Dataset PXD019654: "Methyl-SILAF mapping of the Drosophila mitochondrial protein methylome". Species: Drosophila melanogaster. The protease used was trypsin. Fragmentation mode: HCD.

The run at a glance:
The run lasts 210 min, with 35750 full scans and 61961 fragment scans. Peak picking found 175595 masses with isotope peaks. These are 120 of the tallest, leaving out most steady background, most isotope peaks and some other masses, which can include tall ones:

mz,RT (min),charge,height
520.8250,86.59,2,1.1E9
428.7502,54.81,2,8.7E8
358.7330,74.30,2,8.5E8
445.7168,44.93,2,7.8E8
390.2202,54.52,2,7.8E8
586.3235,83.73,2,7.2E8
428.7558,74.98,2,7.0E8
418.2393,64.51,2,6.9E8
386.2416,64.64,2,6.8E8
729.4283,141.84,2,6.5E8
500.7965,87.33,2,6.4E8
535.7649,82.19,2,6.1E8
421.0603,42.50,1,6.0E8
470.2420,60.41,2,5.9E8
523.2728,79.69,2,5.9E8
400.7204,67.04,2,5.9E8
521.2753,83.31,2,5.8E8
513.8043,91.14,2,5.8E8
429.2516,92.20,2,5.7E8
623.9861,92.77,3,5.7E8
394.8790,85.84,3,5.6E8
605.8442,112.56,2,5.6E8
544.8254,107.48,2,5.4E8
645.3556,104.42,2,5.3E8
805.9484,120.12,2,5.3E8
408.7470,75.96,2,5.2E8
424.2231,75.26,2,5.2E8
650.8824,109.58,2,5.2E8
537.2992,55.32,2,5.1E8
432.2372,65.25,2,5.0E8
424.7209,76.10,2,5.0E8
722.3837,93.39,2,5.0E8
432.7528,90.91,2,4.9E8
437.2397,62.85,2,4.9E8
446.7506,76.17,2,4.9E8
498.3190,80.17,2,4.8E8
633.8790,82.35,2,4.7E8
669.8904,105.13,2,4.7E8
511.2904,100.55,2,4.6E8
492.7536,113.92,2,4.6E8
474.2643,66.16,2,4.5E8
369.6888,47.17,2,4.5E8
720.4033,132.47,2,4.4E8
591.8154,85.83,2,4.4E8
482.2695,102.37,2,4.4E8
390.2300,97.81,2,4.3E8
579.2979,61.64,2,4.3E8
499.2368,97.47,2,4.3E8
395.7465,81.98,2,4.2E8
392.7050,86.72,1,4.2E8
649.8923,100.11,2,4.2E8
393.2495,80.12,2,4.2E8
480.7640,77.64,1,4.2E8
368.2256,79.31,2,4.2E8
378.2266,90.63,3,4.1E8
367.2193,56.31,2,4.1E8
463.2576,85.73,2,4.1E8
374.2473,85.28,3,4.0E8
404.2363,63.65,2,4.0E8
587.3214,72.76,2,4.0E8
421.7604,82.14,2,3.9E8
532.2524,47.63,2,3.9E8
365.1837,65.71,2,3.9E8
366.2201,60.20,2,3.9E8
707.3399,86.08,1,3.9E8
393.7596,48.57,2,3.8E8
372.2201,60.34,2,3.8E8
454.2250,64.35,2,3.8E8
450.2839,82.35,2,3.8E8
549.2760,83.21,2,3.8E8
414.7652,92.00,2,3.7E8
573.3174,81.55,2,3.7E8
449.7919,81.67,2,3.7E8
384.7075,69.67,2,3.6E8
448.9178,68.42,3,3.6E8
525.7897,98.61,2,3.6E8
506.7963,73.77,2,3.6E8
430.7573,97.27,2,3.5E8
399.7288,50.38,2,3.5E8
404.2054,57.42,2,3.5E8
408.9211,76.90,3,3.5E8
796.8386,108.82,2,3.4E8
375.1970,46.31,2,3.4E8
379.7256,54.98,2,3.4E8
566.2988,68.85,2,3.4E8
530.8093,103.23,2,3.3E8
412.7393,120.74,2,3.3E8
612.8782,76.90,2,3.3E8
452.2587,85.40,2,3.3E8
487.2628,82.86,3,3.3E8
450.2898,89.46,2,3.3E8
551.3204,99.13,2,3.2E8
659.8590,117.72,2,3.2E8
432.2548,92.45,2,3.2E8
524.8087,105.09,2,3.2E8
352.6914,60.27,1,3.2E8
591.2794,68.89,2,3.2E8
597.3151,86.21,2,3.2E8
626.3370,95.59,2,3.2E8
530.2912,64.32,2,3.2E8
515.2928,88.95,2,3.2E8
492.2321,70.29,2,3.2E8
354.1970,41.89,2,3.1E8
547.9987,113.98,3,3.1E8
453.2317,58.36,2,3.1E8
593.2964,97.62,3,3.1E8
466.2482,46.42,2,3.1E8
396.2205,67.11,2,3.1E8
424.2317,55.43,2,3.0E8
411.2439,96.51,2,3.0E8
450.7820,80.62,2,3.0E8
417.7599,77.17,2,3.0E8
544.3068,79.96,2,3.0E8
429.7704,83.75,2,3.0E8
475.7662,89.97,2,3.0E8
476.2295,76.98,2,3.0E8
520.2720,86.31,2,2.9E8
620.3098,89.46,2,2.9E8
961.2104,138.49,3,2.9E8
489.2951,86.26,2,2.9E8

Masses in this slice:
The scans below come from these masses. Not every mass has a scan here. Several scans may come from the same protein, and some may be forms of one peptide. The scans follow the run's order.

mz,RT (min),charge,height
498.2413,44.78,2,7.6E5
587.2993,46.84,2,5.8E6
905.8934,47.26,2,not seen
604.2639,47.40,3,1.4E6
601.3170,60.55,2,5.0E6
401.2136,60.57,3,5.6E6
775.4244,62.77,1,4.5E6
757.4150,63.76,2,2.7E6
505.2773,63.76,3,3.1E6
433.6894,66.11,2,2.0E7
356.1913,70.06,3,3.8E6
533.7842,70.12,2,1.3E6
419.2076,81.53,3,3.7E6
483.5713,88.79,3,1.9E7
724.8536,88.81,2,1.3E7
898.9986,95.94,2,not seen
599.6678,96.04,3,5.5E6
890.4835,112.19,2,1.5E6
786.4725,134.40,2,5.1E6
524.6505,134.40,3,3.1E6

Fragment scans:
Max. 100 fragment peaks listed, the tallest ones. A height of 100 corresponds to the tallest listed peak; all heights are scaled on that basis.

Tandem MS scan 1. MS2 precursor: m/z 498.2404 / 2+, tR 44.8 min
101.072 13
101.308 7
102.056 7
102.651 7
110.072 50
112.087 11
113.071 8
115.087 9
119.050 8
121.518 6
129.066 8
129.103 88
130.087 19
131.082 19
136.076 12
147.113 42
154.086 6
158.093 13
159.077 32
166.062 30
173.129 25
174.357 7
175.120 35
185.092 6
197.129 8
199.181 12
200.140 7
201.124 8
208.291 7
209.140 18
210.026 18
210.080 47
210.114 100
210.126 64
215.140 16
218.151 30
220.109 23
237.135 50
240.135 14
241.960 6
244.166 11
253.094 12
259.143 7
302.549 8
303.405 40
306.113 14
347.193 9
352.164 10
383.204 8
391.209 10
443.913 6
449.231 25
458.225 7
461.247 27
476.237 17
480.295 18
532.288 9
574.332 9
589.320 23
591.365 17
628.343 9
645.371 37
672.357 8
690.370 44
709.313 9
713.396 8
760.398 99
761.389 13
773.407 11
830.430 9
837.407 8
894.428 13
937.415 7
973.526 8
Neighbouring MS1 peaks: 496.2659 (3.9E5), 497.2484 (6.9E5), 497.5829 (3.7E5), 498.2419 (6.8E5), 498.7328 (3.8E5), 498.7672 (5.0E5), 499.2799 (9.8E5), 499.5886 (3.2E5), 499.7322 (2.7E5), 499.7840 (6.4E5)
Assignments:
| m/z | ion |
|---|---|
| 147.113 | y1 +K |
| 218.151 | y2 +A |
| 347.193 | y3 +E |
| 476.237 | y4 +E |
| 589.320 | y5 +L |
| 690.370 | y6 +T |
| 837.407 | y7 +M[+15.9949] |
| 894.428 | y8 +G |
| 159.077 | b2 +TG |
| 306.113 | b3 +M[+15.9949] |
| 129.103 | y1-H2O |
| 130.087 | y1-NH3 |
| 200.140 | y2-H2O |
| 201.124 | y2-NH3 |
| 458.225 | y4-H2O |
| 672.357 | y6-H2O |
| 773.407 | y7-CH4SO |
| 830.430 | y8-CH4SO |
| 131.082 | a2 |
| 102.056 | immonium E |
Sequence: TGM[+15.9949]TLEEAK
Match probability: 99%
Source protein: Mitochondrial import inner membrane translocase subunit Tim16 (blp, Q9VF08)

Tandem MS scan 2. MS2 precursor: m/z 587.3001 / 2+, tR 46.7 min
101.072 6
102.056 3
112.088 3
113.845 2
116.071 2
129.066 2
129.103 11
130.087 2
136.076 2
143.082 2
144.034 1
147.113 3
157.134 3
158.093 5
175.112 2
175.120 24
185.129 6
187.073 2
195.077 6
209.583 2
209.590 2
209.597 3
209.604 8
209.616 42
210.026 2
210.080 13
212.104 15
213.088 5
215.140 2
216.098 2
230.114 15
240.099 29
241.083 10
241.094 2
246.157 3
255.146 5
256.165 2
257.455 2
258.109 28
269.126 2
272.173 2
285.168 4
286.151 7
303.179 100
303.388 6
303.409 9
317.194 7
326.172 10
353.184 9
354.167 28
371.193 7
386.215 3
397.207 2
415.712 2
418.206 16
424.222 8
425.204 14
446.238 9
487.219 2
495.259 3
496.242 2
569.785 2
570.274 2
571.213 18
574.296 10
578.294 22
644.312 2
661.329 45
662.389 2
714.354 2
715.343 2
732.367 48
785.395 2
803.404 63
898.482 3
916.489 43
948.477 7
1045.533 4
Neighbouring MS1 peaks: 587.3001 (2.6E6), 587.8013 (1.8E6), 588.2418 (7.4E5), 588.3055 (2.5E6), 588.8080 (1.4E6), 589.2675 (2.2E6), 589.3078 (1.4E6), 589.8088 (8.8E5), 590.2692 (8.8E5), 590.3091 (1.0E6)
Assignments:
| m/z | ion |
|---|---|
| 175.120 | y1 +R |
| 246.157 | y2 +A |
| 317.194 | y3 +A |
| 446.238 | y4 +E |
| 574.296 | y5 +Q |
| 661.329 | y6 +S |
| 732.367 | y7 +A |
| 803.404 | y8 +A |
| 916.489 | y9 +I |
| 1045.533 | y10 +E |
| 258.109 | b2 +QE |
| 371.193 | b3 +I |
| 158.093 | y1-NH3 |
| 714.354 | y7-H2O |
| 715.343 | y7-NH3 |
| 785.395 | y8-H2O |
| 898.482 | y9-H2O |
| 240.099 | b2-H2O |
| 241.083 | b2-NH3 |
| 353.184 | b3-H2O |
| 354.167 | b3-NH3 |
| 424.222 | b4-H2O |
| 425.204 | b4-NH3 |
| 495.259 | b5-H2O |
| 496.242 | b5-NH3 |
| 101.072 | a1 |
| 230.114 | a2 |
| 578.294 | prec-H2O++ |
| 143.082 | int. AA |
| 157.134 | int. IA-CO |
| 185.129 | int. IA |
| 216.098 | int. SQ |
| 256.165 | int. IAA |
| 102.056 | immonium E |
| 112.088 | immonium R-NH3 |
Sequence: QEIAASQEAAR
Match probability: 99%
Source protein: Mitochondrial import inner membrane translocase subunit Tim16 (blp, Q9VF08)

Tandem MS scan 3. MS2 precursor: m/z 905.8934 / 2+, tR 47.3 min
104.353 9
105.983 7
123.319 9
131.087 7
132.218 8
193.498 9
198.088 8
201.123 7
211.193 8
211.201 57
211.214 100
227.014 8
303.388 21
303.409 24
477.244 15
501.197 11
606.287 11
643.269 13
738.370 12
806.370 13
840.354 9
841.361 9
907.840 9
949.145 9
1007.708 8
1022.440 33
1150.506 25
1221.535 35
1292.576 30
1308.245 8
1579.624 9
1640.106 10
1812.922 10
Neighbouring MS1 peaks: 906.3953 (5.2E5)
Assignments:
| m/z | ion |
|---|---|
| 477.244 | y4 |
| 606.287 | y5 +E |
| 806.370 | y7 +AE |
| 1022.440 | y9 +DT |
| 1150.506 | y10 +Q |
| 1221.535 | y11 +A |
| 1292.576 | y12 +A |
| 501.197 | b5-H2O |
| 643.269 | b7-H2O |
Sequence: SSNTEAAQDTAEESQSR
Match probability: 90%
Source protein: Mitochondrial import inner membrane translocase subunit Tim16 (blp, Q9VF08)

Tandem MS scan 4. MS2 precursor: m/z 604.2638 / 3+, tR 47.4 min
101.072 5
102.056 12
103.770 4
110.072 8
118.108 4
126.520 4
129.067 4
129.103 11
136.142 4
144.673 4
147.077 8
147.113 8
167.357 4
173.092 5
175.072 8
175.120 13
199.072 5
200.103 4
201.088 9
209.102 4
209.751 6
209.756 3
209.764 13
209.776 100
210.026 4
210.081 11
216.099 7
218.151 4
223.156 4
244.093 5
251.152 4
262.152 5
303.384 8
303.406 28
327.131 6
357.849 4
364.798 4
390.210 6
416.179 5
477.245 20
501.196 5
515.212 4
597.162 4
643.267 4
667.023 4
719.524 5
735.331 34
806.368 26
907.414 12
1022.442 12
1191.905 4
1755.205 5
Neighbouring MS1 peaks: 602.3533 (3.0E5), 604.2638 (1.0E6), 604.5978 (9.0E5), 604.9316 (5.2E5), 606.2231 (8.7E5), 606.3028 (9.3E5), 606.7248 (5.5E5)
Same neutral mass as scan 3, in a different charge state and at about the same time. Shared peaks include scan 3's y4, y7 and y9.
Assignments:
| m/z | ion |
|---|---|
| 175.120 | y1 +R |
| 262.152 | y2 +S |
| 390.210 | y3 +Q |
| 477.245 | y4 +S |
| 735.331 | y6 +EE |
| 806.368 | y7 +A |
| 907.414 | y8 +T |
| 1022.442 | y9 +D |
| 175.072 | b2 +SS |
| 501.196 | b5-H2O |
| 643.267 | b7-H2O |
| 147.077 | a2 |
| 416.179 | int. NTEA |
| 101.072 | immonium Q |
| 102.056 | immonium E |
Sequence: SSNTEAAQDTAEESQSR
Match probability: 99%
Source protein: Mitochondrial import inner membrane translocase subunit Tim16 (blp, Q9VF08)

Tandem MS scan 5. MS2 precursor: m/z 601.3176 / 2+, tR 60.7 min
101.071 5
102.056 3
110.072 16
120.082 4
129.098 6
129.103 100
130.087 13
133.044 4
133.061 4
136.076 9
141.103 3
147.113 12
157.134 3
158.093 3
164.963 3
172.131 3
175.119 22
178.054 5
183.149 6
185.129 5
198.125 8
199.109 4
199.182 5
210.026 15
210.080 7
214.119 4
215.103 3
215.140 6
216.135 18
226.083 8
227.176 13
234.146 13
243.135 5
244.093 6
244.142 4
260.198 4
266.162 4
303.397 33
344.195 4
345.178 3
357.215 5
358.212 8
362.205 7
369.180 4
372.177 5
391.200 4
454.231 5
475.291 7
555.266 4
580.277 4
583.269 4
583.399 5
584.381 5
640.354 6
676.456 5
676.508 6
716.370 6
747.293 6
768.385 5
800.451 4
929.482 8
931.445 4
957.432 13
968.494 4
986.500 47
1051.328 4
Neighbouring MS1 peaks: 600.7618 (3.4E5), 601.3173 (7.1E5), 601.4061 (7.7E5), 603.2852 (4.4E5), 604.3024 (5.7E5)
Assignments:
| m/z | ion |
|---|---|
| 147.113 | y1 +K |
| 234.146 | y2 +S |
| 362.205 | y3 +Q |
| 475.291 | y4 +I |
| 929.482 | y8 |
| 986.500 | y9 +G |
| 216.135 | b2 +SK |
| 968.494 | b9 |
| 129.103 | y1-H2O |
| 130.087 | y1-NH3 |
| 344.195 | y3-H2O |
| 345.178 | y3-NH3 |
| 198.125 | b2-H2O |
| 199.109 | b2-NH3 |
| 101.071 | immonium Q |
| 120.082 | immonium F |
| 136.076 | immonium Y |
Sequence: SKGGSFYIQSK
Match probability: 99%
Source protein: Mitochondrial import inner membrane translocase subunit Tim16 (blp, Q9VF08)

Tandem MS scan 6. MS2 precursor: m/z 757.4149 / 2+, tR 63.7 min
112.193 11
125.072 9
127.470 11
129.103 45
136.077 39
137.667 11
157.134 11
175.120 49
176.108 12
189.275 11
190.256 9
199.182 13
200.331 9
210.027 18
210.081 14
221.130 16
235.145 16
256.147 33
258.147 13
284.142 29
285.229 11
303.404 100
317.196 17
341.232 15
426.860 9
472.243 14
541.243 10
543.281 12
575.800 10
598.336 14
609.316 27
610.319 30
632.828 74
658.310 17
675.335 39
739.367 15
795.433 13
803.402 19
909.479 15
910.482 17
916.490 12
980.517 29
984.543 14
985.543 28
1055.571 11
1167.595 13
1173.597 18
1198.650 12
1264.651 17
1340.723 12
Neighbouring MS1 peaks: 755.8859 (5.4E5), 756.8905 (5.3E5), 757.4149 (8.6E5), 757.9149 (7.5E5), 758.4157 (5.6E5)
Relative to scan 2, this peptide measures about 340.23 Da heavier. Shared peaks include that scan's y1, y3, y8 and y9. Shifted by that mass: that scan's b2 to 598.336 (b5 here).
Assignments:
| m/z | ion |
|---|---|
| 175.120 | y1 +R |
| 317.196 | y3 +AA |
| 803.402 | y8 |
| 916.490 | y9 +I |
| 1173.597 | y11 +QE |
| 341.232 | b3 +ALR |
| 598.336 | b5 +QE |
| 157.134 | a2 |
Sequence: ALRQEIAASQEAAR
Match probability: 90%
Source protein: Mitochondrial import inner membrane translocase subunit Tim16 (blp, Q9VF08)

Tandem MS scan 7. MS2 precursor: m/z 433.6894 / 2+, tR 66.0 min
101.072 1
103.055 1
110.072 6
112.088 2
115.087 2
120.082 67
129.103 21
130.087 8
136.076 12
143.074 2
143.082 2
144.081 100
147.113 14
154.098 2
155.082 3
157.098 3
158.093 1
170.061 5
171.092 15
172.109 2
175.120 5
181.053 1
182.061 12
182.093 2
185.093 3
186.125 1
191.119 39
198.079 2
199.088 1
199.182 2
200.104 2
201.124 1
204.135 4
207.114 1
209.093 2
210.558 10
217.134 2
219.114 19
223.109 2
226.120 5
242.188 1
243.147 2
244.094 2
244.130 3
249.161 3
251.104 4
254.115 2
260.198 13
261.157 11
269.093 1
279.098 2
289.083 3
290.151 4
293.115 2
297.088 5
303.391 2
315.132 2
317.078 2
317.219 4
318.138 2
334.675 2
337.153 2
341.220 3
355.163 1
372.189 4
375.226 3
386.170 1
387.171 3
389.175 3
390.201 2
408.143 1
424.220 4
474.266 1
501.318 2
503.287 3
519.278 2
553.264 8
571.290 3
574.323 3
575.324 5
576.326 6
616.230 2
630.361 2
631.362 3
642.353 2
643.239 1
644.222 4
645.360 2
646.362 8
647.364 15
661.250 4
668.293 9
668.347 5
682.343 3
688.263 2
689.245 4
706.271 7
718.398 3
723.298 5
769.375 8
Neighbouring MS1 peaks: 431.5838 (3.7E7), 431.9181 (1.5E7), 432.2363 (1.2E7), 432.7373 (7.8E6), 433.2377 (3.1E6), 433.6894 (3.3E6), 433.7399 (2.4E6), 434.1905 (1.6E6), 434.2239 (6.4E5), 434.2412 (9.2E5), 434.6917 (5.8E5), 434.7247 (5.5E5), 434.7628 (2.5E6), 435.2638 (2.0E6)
Assignments: -
Sequence: unknown

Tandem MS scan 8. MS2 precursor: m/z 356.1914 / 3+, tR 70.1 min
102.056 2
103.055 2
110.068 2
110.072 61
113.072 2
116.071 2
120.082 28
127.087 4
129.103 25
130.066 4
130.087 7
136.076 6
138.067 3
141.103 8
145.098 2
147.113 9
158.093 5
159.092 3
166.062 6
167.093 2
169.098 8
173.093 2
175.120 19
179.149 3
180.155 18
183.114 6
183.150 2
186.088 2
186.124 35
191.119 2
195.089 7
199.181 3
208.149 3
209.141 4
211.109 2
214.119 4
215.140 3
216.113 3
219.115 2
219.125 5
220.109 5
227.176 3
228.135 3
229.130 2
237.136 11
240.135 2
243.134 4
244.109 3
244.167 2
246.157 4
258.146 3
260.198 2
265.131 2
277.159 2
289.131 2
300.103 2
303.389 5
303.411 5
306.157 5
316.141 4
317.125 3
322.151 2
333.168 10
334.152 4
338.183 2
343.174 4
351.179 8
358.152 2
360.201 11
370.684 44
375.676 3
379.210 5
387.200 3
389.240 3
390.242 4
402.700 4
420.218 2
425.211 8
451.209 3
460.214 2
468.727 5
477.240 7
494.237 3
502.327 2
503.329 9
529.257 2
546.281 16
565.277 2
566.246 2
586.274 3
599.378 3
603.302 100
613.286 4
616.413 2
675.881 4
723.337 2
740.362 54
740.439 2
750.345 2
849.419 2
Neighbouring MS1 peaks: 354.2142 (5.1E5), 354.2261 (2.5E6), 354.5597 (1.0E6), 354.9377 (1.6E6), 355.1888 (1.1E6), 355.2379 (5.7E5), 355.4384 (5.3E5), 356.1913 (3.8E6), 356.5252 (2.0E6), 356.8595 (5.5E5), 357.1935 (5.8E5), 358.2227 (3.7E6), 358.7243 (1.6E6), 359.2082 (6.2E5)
Assignments:
| m/z | ion |
|---|---|
| 175.120 | y1 +R |
| 246.157 | y2 +A |
| 360.201 | y3 +N |
| 546.281 | y4 +W |
| 603.302 | y5 +G |
| 740.362 | y6 +H |
| 370.684 | y6++ |
| 420.218 | y7++ +V |
| 477.240 | y8++ +N |
| 228.135 | b2 +IN |
| 158.093 | y1-NH3 |
| 229.130 | y2-NH3 |
| 343.174 | y3-NH3 |
| 529.257 | y4-NH3 |
| 265.131 | y4-NH3++ |
| 586.274 | y5-NH3 |
| 723.337 | y6-NH3 |
| 468.727 | y8-NH3++ |
| 211.109 | b2-NH3 |
| 167.093 | int. HG-CO |
| 186.088 | int. NA |
| 186.124 | int. NV-CO |
| 195.089 | int. HG |
| 209.141 | int. VH-CO |
| 214.119 | int. NV |
| 216.113 | int. GW-CO |
| 237.136 | int. VH |
| 244.109 | int. GW |
| 351.179 | int. NVH |
| 358.152 | int. GWN |
| 110.072 | immonium H |
| 159.092 | immonium W |
Sequence: INVHGWNAR
Match probability: 99%
Source protein: Large ribosomal subunit protein bL34m (mRpL34, Q0E959)

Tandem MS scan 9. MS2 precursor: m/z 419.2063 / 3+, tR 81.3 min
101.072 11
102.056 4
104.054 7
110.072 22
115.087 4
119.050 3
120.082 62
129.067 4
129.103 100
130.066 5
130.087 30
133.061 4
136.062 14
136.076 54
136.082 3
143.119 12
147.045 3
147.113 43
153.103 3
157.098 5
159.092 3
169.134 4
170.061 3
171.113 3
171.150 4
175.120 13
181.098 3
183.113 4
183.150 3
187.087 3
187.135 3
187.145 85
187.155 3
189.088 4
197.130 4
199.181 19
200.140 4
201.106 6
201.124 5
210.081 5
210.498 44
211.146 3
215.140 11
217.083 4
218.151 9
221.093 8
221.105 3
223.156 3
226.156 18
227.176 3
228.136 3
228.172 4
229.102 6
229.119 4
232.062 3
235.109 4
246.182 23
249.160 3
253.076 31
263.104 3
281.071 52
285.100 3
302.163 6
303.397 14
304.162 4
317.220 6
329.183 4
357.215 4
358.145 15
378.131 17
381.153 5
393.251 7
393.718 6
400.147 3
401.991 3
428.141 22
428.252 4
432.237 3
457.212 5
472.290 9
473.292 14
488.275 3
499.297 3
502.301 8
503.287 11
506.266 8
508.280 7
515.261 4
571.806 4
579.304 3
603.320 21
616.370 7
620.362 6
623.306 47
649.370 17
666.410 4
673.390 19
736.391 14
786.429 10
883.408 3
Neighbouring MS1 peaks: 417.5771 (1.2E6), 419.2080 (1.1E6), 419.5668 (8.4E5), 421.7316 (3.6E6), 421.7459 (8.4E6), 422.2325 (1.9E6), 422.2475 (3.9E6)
Assignments:
| m/z | ion |
|---|---|
| 147.113 | y1 +K |
| 246.182 | y2 +V |
| 506.266 | y4 +ME |
| 603.320 | y5 +P |
| 302.163 | y5++ |
| 488.275 | y8++ +FPK |
| 281.071 | b2 +C[+39.9949]H |
| 428.141 | b3 +F |
| 263.104 | b4++ +P |
| 129.103 | y1-H2O |
| 130.087 | y1-NH3 |
| 228.172 | y2-H2O |
| 357.215 | y3-H2O |
| 253.076 | a2 |
| 400.147 | a3 |
| 358.145 | int. PME |
| 457.212 | int. PMEV |
| 102.056 | immonium E |
| 104.054 | immonium M |
| 110.072 | immonium H |
| 120.082 | immonium F |
Sequence: C[+39.9949]HFPKPMEVK
Match probability: 75%
Runners-up: anything else (25%)
Source protein: Large ribosomal subunit protein bL34m (mRpL34, Q0E959), if the peptide is right

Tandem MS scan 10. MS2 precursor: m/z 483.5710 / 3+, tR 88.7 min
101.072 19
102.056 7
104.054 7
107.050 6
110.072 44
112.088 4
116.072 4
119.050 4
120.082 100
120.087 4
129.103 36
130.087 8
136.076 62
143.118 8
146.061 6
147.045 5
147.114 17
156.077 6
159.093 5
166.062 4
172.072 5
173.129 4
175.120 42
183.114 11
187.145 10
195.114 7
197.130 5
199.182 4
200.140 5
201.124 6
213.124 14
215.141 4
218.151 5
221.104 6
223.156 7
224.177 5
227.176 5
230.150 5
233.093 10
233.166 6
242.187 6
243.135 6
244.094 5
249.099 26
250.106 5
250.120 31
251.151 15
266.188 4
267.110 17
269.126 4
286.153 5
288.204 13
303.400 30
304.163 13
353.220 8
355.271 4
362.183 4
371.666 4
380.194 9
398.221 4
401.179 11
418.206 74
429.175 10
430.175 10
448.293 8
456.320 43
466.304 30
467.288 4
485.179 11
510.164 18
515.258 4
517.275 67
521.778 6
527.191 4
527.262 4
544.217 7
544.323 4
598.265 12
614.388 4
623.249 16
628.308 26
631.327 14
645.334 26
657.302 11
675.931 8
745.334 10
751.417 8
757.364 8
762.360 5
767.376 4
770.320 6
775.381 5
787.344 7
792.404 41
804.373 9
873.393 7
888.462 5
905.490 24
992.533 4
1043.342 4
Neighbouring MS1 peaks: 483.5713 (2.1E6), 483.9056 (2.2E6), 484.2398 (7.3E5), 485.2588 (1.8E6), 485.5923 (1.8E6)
Assignments:
| m/z | ion |
|---|---|
| 175.120 | y1 +R |
| 304.163 | y2 +E |
| 418.206 | y3 +N |
| 517.275 | y4 +V |
| 645.334 | y5 +Q |
| 792.404 | y6 +F |
| 905.490 | y7 +L |
| 521.778 | y8++ +H |
| 544.217 | b4 |
| 657.302 | b5 +L |
| 804.373 | b6 +F |
| 286.153 | y2-H2O |
| 401.179 | y3-NH3 |
| 628.308 | y5-NH3 |
| 775.381 | y6-NH3 |
| 888.462 | y7-NH3 |
| 527.191 | b4-NH3 |
| 787.344 | b6-NH3 |
| 250.120 | a2 |
| 223.156 | int. HL-CO |
| 244.094 | int. NE |
| 249.099 | int. EH-H2O |
| 251.151 | int. HL |
| 267.110 | int. EH |
| 362.183 | int. EHL-H2O |
| 380.194 | int. EHL |
| 398.221 | int. HLF |
| 430.175 | int. YEH |
| 527.262 | int. EHLF |
| 101.072 | immonium Q |
| 102.056 | immonium E |
| 110.072 | immonium H |
| 112.088 | immonium R-NH3 |
| 120.082 | immonium F |
| 136.076 | immonium Y |
Sequence: NYEHLFQVNER
Match probability: 99%
Source protein: Mitochondrial import inner membrane translocase subunit Tim16 (blp, Q9VF08)

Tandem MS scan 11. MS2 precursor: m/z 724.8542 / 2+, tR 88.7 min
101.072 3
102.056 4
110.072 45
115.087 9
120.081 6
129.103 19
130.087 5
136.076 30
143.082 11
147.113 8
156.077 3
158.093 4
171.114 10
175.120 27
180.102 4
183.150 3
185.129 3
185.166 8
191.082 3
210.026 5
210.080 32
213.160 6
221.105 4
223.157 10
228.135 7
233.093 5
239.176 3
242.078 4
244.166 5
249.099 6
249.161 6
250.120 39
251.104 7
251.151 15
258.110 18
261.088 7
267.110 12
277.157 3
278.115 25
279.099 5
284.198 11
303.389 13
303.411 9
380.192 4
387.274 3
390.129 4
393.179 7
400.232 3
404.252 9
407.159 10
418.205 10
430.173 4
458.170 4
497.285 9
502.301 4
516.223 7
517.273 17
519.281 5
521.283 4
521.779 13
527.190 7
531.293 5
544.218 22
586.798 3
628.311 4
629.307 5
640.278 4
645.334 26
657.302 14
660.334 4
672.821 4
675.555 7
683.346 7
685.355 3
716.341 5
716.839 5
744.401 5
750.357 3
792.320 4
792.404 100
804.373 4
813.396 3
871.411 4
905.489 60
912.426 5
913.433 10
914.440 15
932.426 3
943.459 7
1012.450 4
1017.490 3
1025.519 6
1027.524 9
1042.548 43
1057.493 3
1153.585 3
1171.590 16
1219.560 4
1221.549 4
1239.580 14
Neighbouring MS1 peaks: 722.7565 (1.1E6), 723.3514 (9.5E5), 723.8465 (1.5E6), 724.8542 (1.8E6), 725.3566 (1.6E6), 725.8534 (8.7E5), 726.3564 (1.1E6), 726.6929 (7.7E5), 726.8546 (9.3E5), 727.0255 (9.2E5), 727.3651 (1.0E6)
The same neutral mass as scan 10, at another charge and at about the same time. Shared peaks include scan 10's b6, y1, y3, y4, y5, y6, y7 and y8++.
Assignments:
| m/z | ion |
|---|---|
| 175.120 | y1 +R |
| 418.205 | y3 +NE |
| 517.273 | y4 +V |
| 645.334 | y5 +Q |
| 792.404 | y6 +F |
| 905.489 | y7 +L |
| 1042.548 | y8 +H |
| 521.779 | y8++ |
| 1171.590 | y9 +E |
| 278.115 | b2 +NY |
| 407.159 | b3 +E |
| 544.218 | b4 +H |
| 657.302 | b5 +L |
| 804.373 | b6 +F |
| 932.426 | b7 +Q |
| 158.093 | y1-NH3 |
| 628.311 | y5-NH3 |
| 1025.519 | y8-NH3 |
| 1153.585 | y9-H2O |
| 261.088 | b2-NH3 |
| 390.129 | b3-NH3 |
| 527.190 | b4-NH3 |
| 640.278 | b5-NH3 |
| 250.120 | a2 |
| 516.223 | a4 |
| 629.307 | a5 |
| 716.341 | prec-NH3++ |
| 223.157 | int. HL-CO |
| 228.135 | int. QV |
| 249.099 | int. EH-H2O |
| 251.151 | int. HL |
| 267.110 | int. EH |
| 380.192 | int. EHL |
| 430.173 | int. YEH |
| 101.072 | immonium Q |
| 102.056 | immonium E |
| 110.072 | immonium H |
| 120.081 | immonium F |
| 136.076 | immonium Y |
| 716.839 | prec-NH3++ iso1 |
Sequence: NYEHLFQVNER
Match probability: 99%
Source protein: Mitochondrial import inner membrane translocase subunit Tim16 (blp, Q9VF08)

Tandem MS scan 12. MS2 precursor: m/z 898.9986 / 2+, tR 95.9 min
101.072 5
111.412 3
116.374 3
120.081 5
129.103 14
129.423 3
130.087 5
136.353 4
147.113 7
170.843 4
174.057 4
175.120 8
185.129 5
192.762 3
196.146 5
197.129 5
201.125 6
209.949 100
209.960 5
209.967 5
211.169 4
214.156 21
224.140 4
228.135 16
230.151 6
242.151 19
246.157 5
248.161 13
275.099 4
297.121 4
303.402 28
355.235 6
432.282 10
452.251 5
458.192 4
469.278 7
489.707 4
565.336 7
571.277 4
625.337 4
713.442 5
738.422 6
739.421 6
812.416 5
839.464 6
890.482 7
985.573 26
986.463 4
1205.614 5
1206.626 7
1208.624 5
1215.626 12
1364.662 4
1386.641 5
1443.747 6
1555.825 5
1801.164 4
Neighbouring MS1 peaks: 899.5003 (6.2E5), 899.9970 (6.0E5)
Assignments:
| m/z | ion |
|---|---|
| 147.113 | y1 +K |
| 248.161 | y2 +T |
| 432.282 | y4 +AI |
| 985.573 | y9 |
| 1215.626 | y11 +DD |
| 1555.825 | y14 +LNI |
| 242.151 | b2 +QI |
| 355.235 | b3 +L |
| 469.278 | b4 +N |
| 812.416 | b7 +IDD |
| 129.103 | y1-H2O |
| 130.087 | y1-NH3 |
| 230.151 | y2-H2O |
| 224.140 | b2-H2O |
| 452.251 | b4-NH3 |
| 565.336 | b5-NH3 |
| 101.072 | a1 |
| 214.156 | a2 |
| 890.482 | prec-NH3++ |
| 458.192 | int. NIDD |
Sequence: QILNIDDPKNVDAITK
Match probability: 99%
Source protein: Mitochondrial import inner membrane translocase subunit Tim16 (blp, Q9VF08)

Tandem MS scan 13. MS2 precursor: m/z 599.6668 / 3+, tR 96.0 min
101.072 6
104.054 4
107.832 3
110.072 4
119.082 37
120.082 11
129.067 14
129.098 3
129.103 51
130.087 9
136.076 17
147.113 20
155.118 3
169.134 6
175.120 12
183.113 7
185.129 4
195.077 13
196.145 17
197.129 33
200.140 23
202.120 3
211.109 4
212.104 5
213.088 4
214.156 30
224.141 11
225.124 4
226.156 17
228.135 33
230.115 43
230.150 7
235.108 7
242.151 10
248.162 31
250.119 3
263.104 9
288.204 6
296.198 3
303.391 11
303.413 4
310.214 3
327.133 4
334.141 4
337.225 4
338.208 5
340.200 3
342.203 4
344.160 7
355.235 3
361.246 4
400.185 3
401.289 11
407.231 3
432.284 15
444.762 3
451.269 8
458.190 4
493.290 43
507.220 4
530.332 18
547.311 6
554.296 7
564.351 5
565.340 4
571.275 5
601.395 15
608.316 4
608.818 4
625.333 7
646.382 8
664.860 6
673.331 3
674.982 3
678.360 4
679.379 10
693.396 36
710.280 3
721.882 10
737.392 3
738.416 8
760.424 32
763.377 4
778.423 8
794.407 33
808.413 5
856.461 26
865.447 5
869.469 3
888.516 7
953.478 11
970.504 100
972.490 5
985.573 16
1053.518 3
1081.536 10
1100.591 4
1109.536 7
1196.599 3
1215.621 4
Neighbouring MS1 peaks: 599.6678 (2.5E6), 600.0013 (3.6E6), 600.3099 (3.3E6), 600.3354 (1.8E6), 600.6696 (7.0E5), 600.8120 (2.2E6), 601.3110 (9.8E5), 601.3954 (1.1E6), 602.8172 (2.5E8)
Same neutral mass as scan 12, at another charge and at about the same time. Recurring here: scan 12's b2, b3, y1, y2, y4, y9 and y11.
Assignments:
| m/z | ion |
|---|---|
| 147.113 | y1 +K |
| 248.162 | y2 +T |
| 361.246 | y3 +I |
| 432.284 | y4 +A |
| 547.311 | y5 +D |
| 646.382 | y6 +V |
| 760.424 | y7 +N |
| 888.516 | y8 +K |
| 444.762 | y8++ |
| 985.573 | y9 +P |
| 493.290 | y9++ |
| 1100.591 | y10 +D |
| 1215.621 | y11 +D |
| 608.316 | y11++ |
| 664.860 | y12++ +I |
| 721.882 | y13++ +N |
| 778.423 | y14++ +L |
| 242.151 | b2 +QI |
| 355.235 | b3 +L |
| 129.103 | y1-H2O |
| 130.087 | y1-NH3 |
| 230.150 | y2-H2O |
| 224.141 | b2-H2O |
| 225.124 | b2-NH3 |
| 337.225 | b3-H2O |
| 338.208 | b3-NH3 |
| 451.269 | b4-H2O |
| 564.351 | b5-H2O |
| 565.340 | b5-NH3 |
| 679.379 | b6-H2O |
| 794.407 | b7-H2O |
| 101.072 | a1 |
| 214.156 | a2 |
| 340.200 | int. PKN |
| 400.185 | int. NVDA |
| 458.190 | int. NIDD |
| 554.296 | int. PKNVD |
| 625.333 | int. PKNVDA |
| 608.818 | y11++ iso1 |
Sequence: QILNIDDPKNVDAITK
Match probability: 99%
Source protein: Mitochondrial import inner membrane translocase subunit Tim16 (blp, Q9VF08)

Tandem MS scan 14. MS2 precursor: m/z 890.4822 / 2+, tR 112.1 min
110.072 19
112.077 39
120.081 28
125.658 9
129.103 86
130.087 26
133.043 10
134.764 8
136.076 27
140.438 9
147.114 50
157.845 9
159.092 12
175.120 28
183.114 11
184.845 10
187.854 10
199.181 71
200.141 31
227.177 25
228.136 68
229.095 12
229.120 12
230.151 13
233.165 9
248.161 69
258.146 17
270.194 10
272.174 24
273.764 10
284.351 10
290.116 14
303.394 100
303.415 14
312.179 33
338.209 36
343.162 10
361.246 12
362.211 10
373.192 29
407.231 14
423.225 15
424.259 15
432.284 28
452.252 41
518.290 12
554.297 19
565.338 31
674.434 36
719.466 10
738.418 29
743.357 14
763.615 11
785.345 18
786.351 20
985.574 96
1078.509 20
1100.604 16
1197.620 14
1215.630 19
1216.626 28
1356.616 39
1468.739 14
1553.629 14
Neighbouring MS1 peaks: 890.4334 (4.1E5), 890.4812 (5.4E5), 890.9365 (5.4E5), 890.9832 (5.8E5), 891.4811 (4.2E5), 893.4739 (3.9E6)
Against scan 13, the neutral mass is about 17.03 Da lighter. Shared peaks include scan 13's y1, y2, y3, y4, y9, y10 and y11. Moved by the same mass: scan 13's b3 to 338.209.
Assignments:
| m/z | ion |
|---|---|
| 147.114 | y1 +K |
| 248.161 | y2 +T |
| 361.246 | y3 +I |
| 432.284 | y4 +A |
| 985.574 | y9 |
| 1100.604 | y10 +D |
| 1215.630 | y11 +D |
| 338.209 | b3 +[-17.0265]-QIL |
| 452.252 | b4 +N |
| 565.338 | b5 +I |
| 129.103 | y1-H2O |
| 130.087 | y1-NH3 |
| 230.151 | y2-H2O |
| 1197.620 | y11-H2O |
| 1216.626 | b11-NH3 |
| 424.259 | a4 |
| 343.162 | int. NID |
| 554.297 | int. PKNVD |
Sequence: [-17.0265]-QILNIDDPKNVDAITK
Match probability: 99%
Source protein: Mitochondrial import inner membrane translocase subunit Tim16 (blp, Q9VF08)

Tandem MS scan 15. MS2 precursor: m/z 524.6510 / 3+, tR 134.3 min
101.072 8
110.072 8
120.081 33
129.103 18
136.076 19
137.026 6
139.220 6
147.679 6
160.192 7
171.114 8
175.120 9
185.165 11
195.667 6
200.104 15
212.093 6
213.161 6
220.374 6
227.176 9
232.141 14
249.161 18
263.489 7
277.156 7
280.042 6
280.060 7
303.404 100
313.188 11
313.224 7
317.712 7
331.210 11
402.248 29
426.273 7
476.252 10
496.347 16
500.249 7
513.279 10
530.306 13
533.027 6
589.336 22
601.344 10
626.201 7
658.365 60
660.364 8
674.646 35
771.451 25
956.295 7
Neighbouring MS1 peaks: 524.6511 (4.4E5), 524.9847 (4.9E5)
Assignments:
| m/z | ion |
|---|---|
| 175.120 | y1 +R |
| 232.141 | y2 +G |
| 331.210 | y3 +V |
| 402.248 | y4 +A |
| 530.306 | y5 +Q |
| 601.344 | y6 +A |
| 658.365 | y7 +G |
| 771.451 | y8 +L |
| 277.156 | b2 +YI |
| 476.252 | b4 +AQ |
| 589.336 | b5 +I |
| 513.279 | y5-NH3 |
| 249.161 | a2 |
| 313.188 | int. IAQ |
| 426.273 | int. IAQI |
| 101.072 | immonium Q |
| 136.076 | immonium Y |
Sequence: YIAQIIVLGAQAVGR
Match probability: 99%
Source protein: Mitochondrial import inner membrane translocase subunit Tim16 (blp, Q9VF08)

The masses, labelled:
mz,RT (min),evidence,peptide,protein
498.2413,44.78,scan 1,TGM[+15.9949]TLEEAK,blp
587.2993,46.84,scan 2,QEIAASQEAAR,blp
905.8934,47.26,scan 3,SSNTEAAQDTAEESQSR,blp
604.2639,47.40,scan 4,SSNTEAAQDTAEESQSR,blp
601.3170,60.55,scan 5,SKGGSFYIQSK,blp
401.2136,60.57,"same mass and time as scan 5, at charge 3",SKGGSFYIQSK,blp
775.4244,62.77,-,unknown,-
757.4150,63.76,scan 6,ALRQEIAASQEAAR,blp
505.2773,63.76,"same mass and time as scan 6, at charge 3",ALRQEIAASQEAAR,blp
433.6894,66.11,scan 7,unknown,-
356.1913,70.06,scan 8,INVHGWNAR,mRpL34
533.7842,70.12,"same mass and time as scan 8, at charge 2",INVHGWNAR,mRpL34
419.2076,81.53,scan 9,C[+39.9949]HFPKPMEVK (uncertain),"mRpL34, if the peptide is right"
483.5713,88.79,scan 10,NYEHLFQVNER,blp
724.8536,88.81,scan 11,NYEHLFQVNER,blp
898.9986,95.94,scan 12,QILNIDDPKNVDAITK,blp
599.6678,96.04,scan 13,QILNIDDPKNVDAITK,blp
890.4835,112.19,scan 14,[-17.0265]-QILNIDDPKNVDAITK,blp
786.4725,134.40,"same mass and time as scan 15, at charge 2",YIAQIIVLGAQAVGR,blp
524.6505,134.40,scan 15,YIAQIIVLGAQAVGR,blp

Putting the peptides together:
- Scans 1, 2, 3, 4, 5, 6, 10, 11, 12, 13, 14 and 15: 8 peptides of Mitochondrial import inner membrane translocase subunit Tim16 (blp, Q9VF08). These scans cover residues 4-18, 23-36, 54-100 and 120-136 of its 141 residues.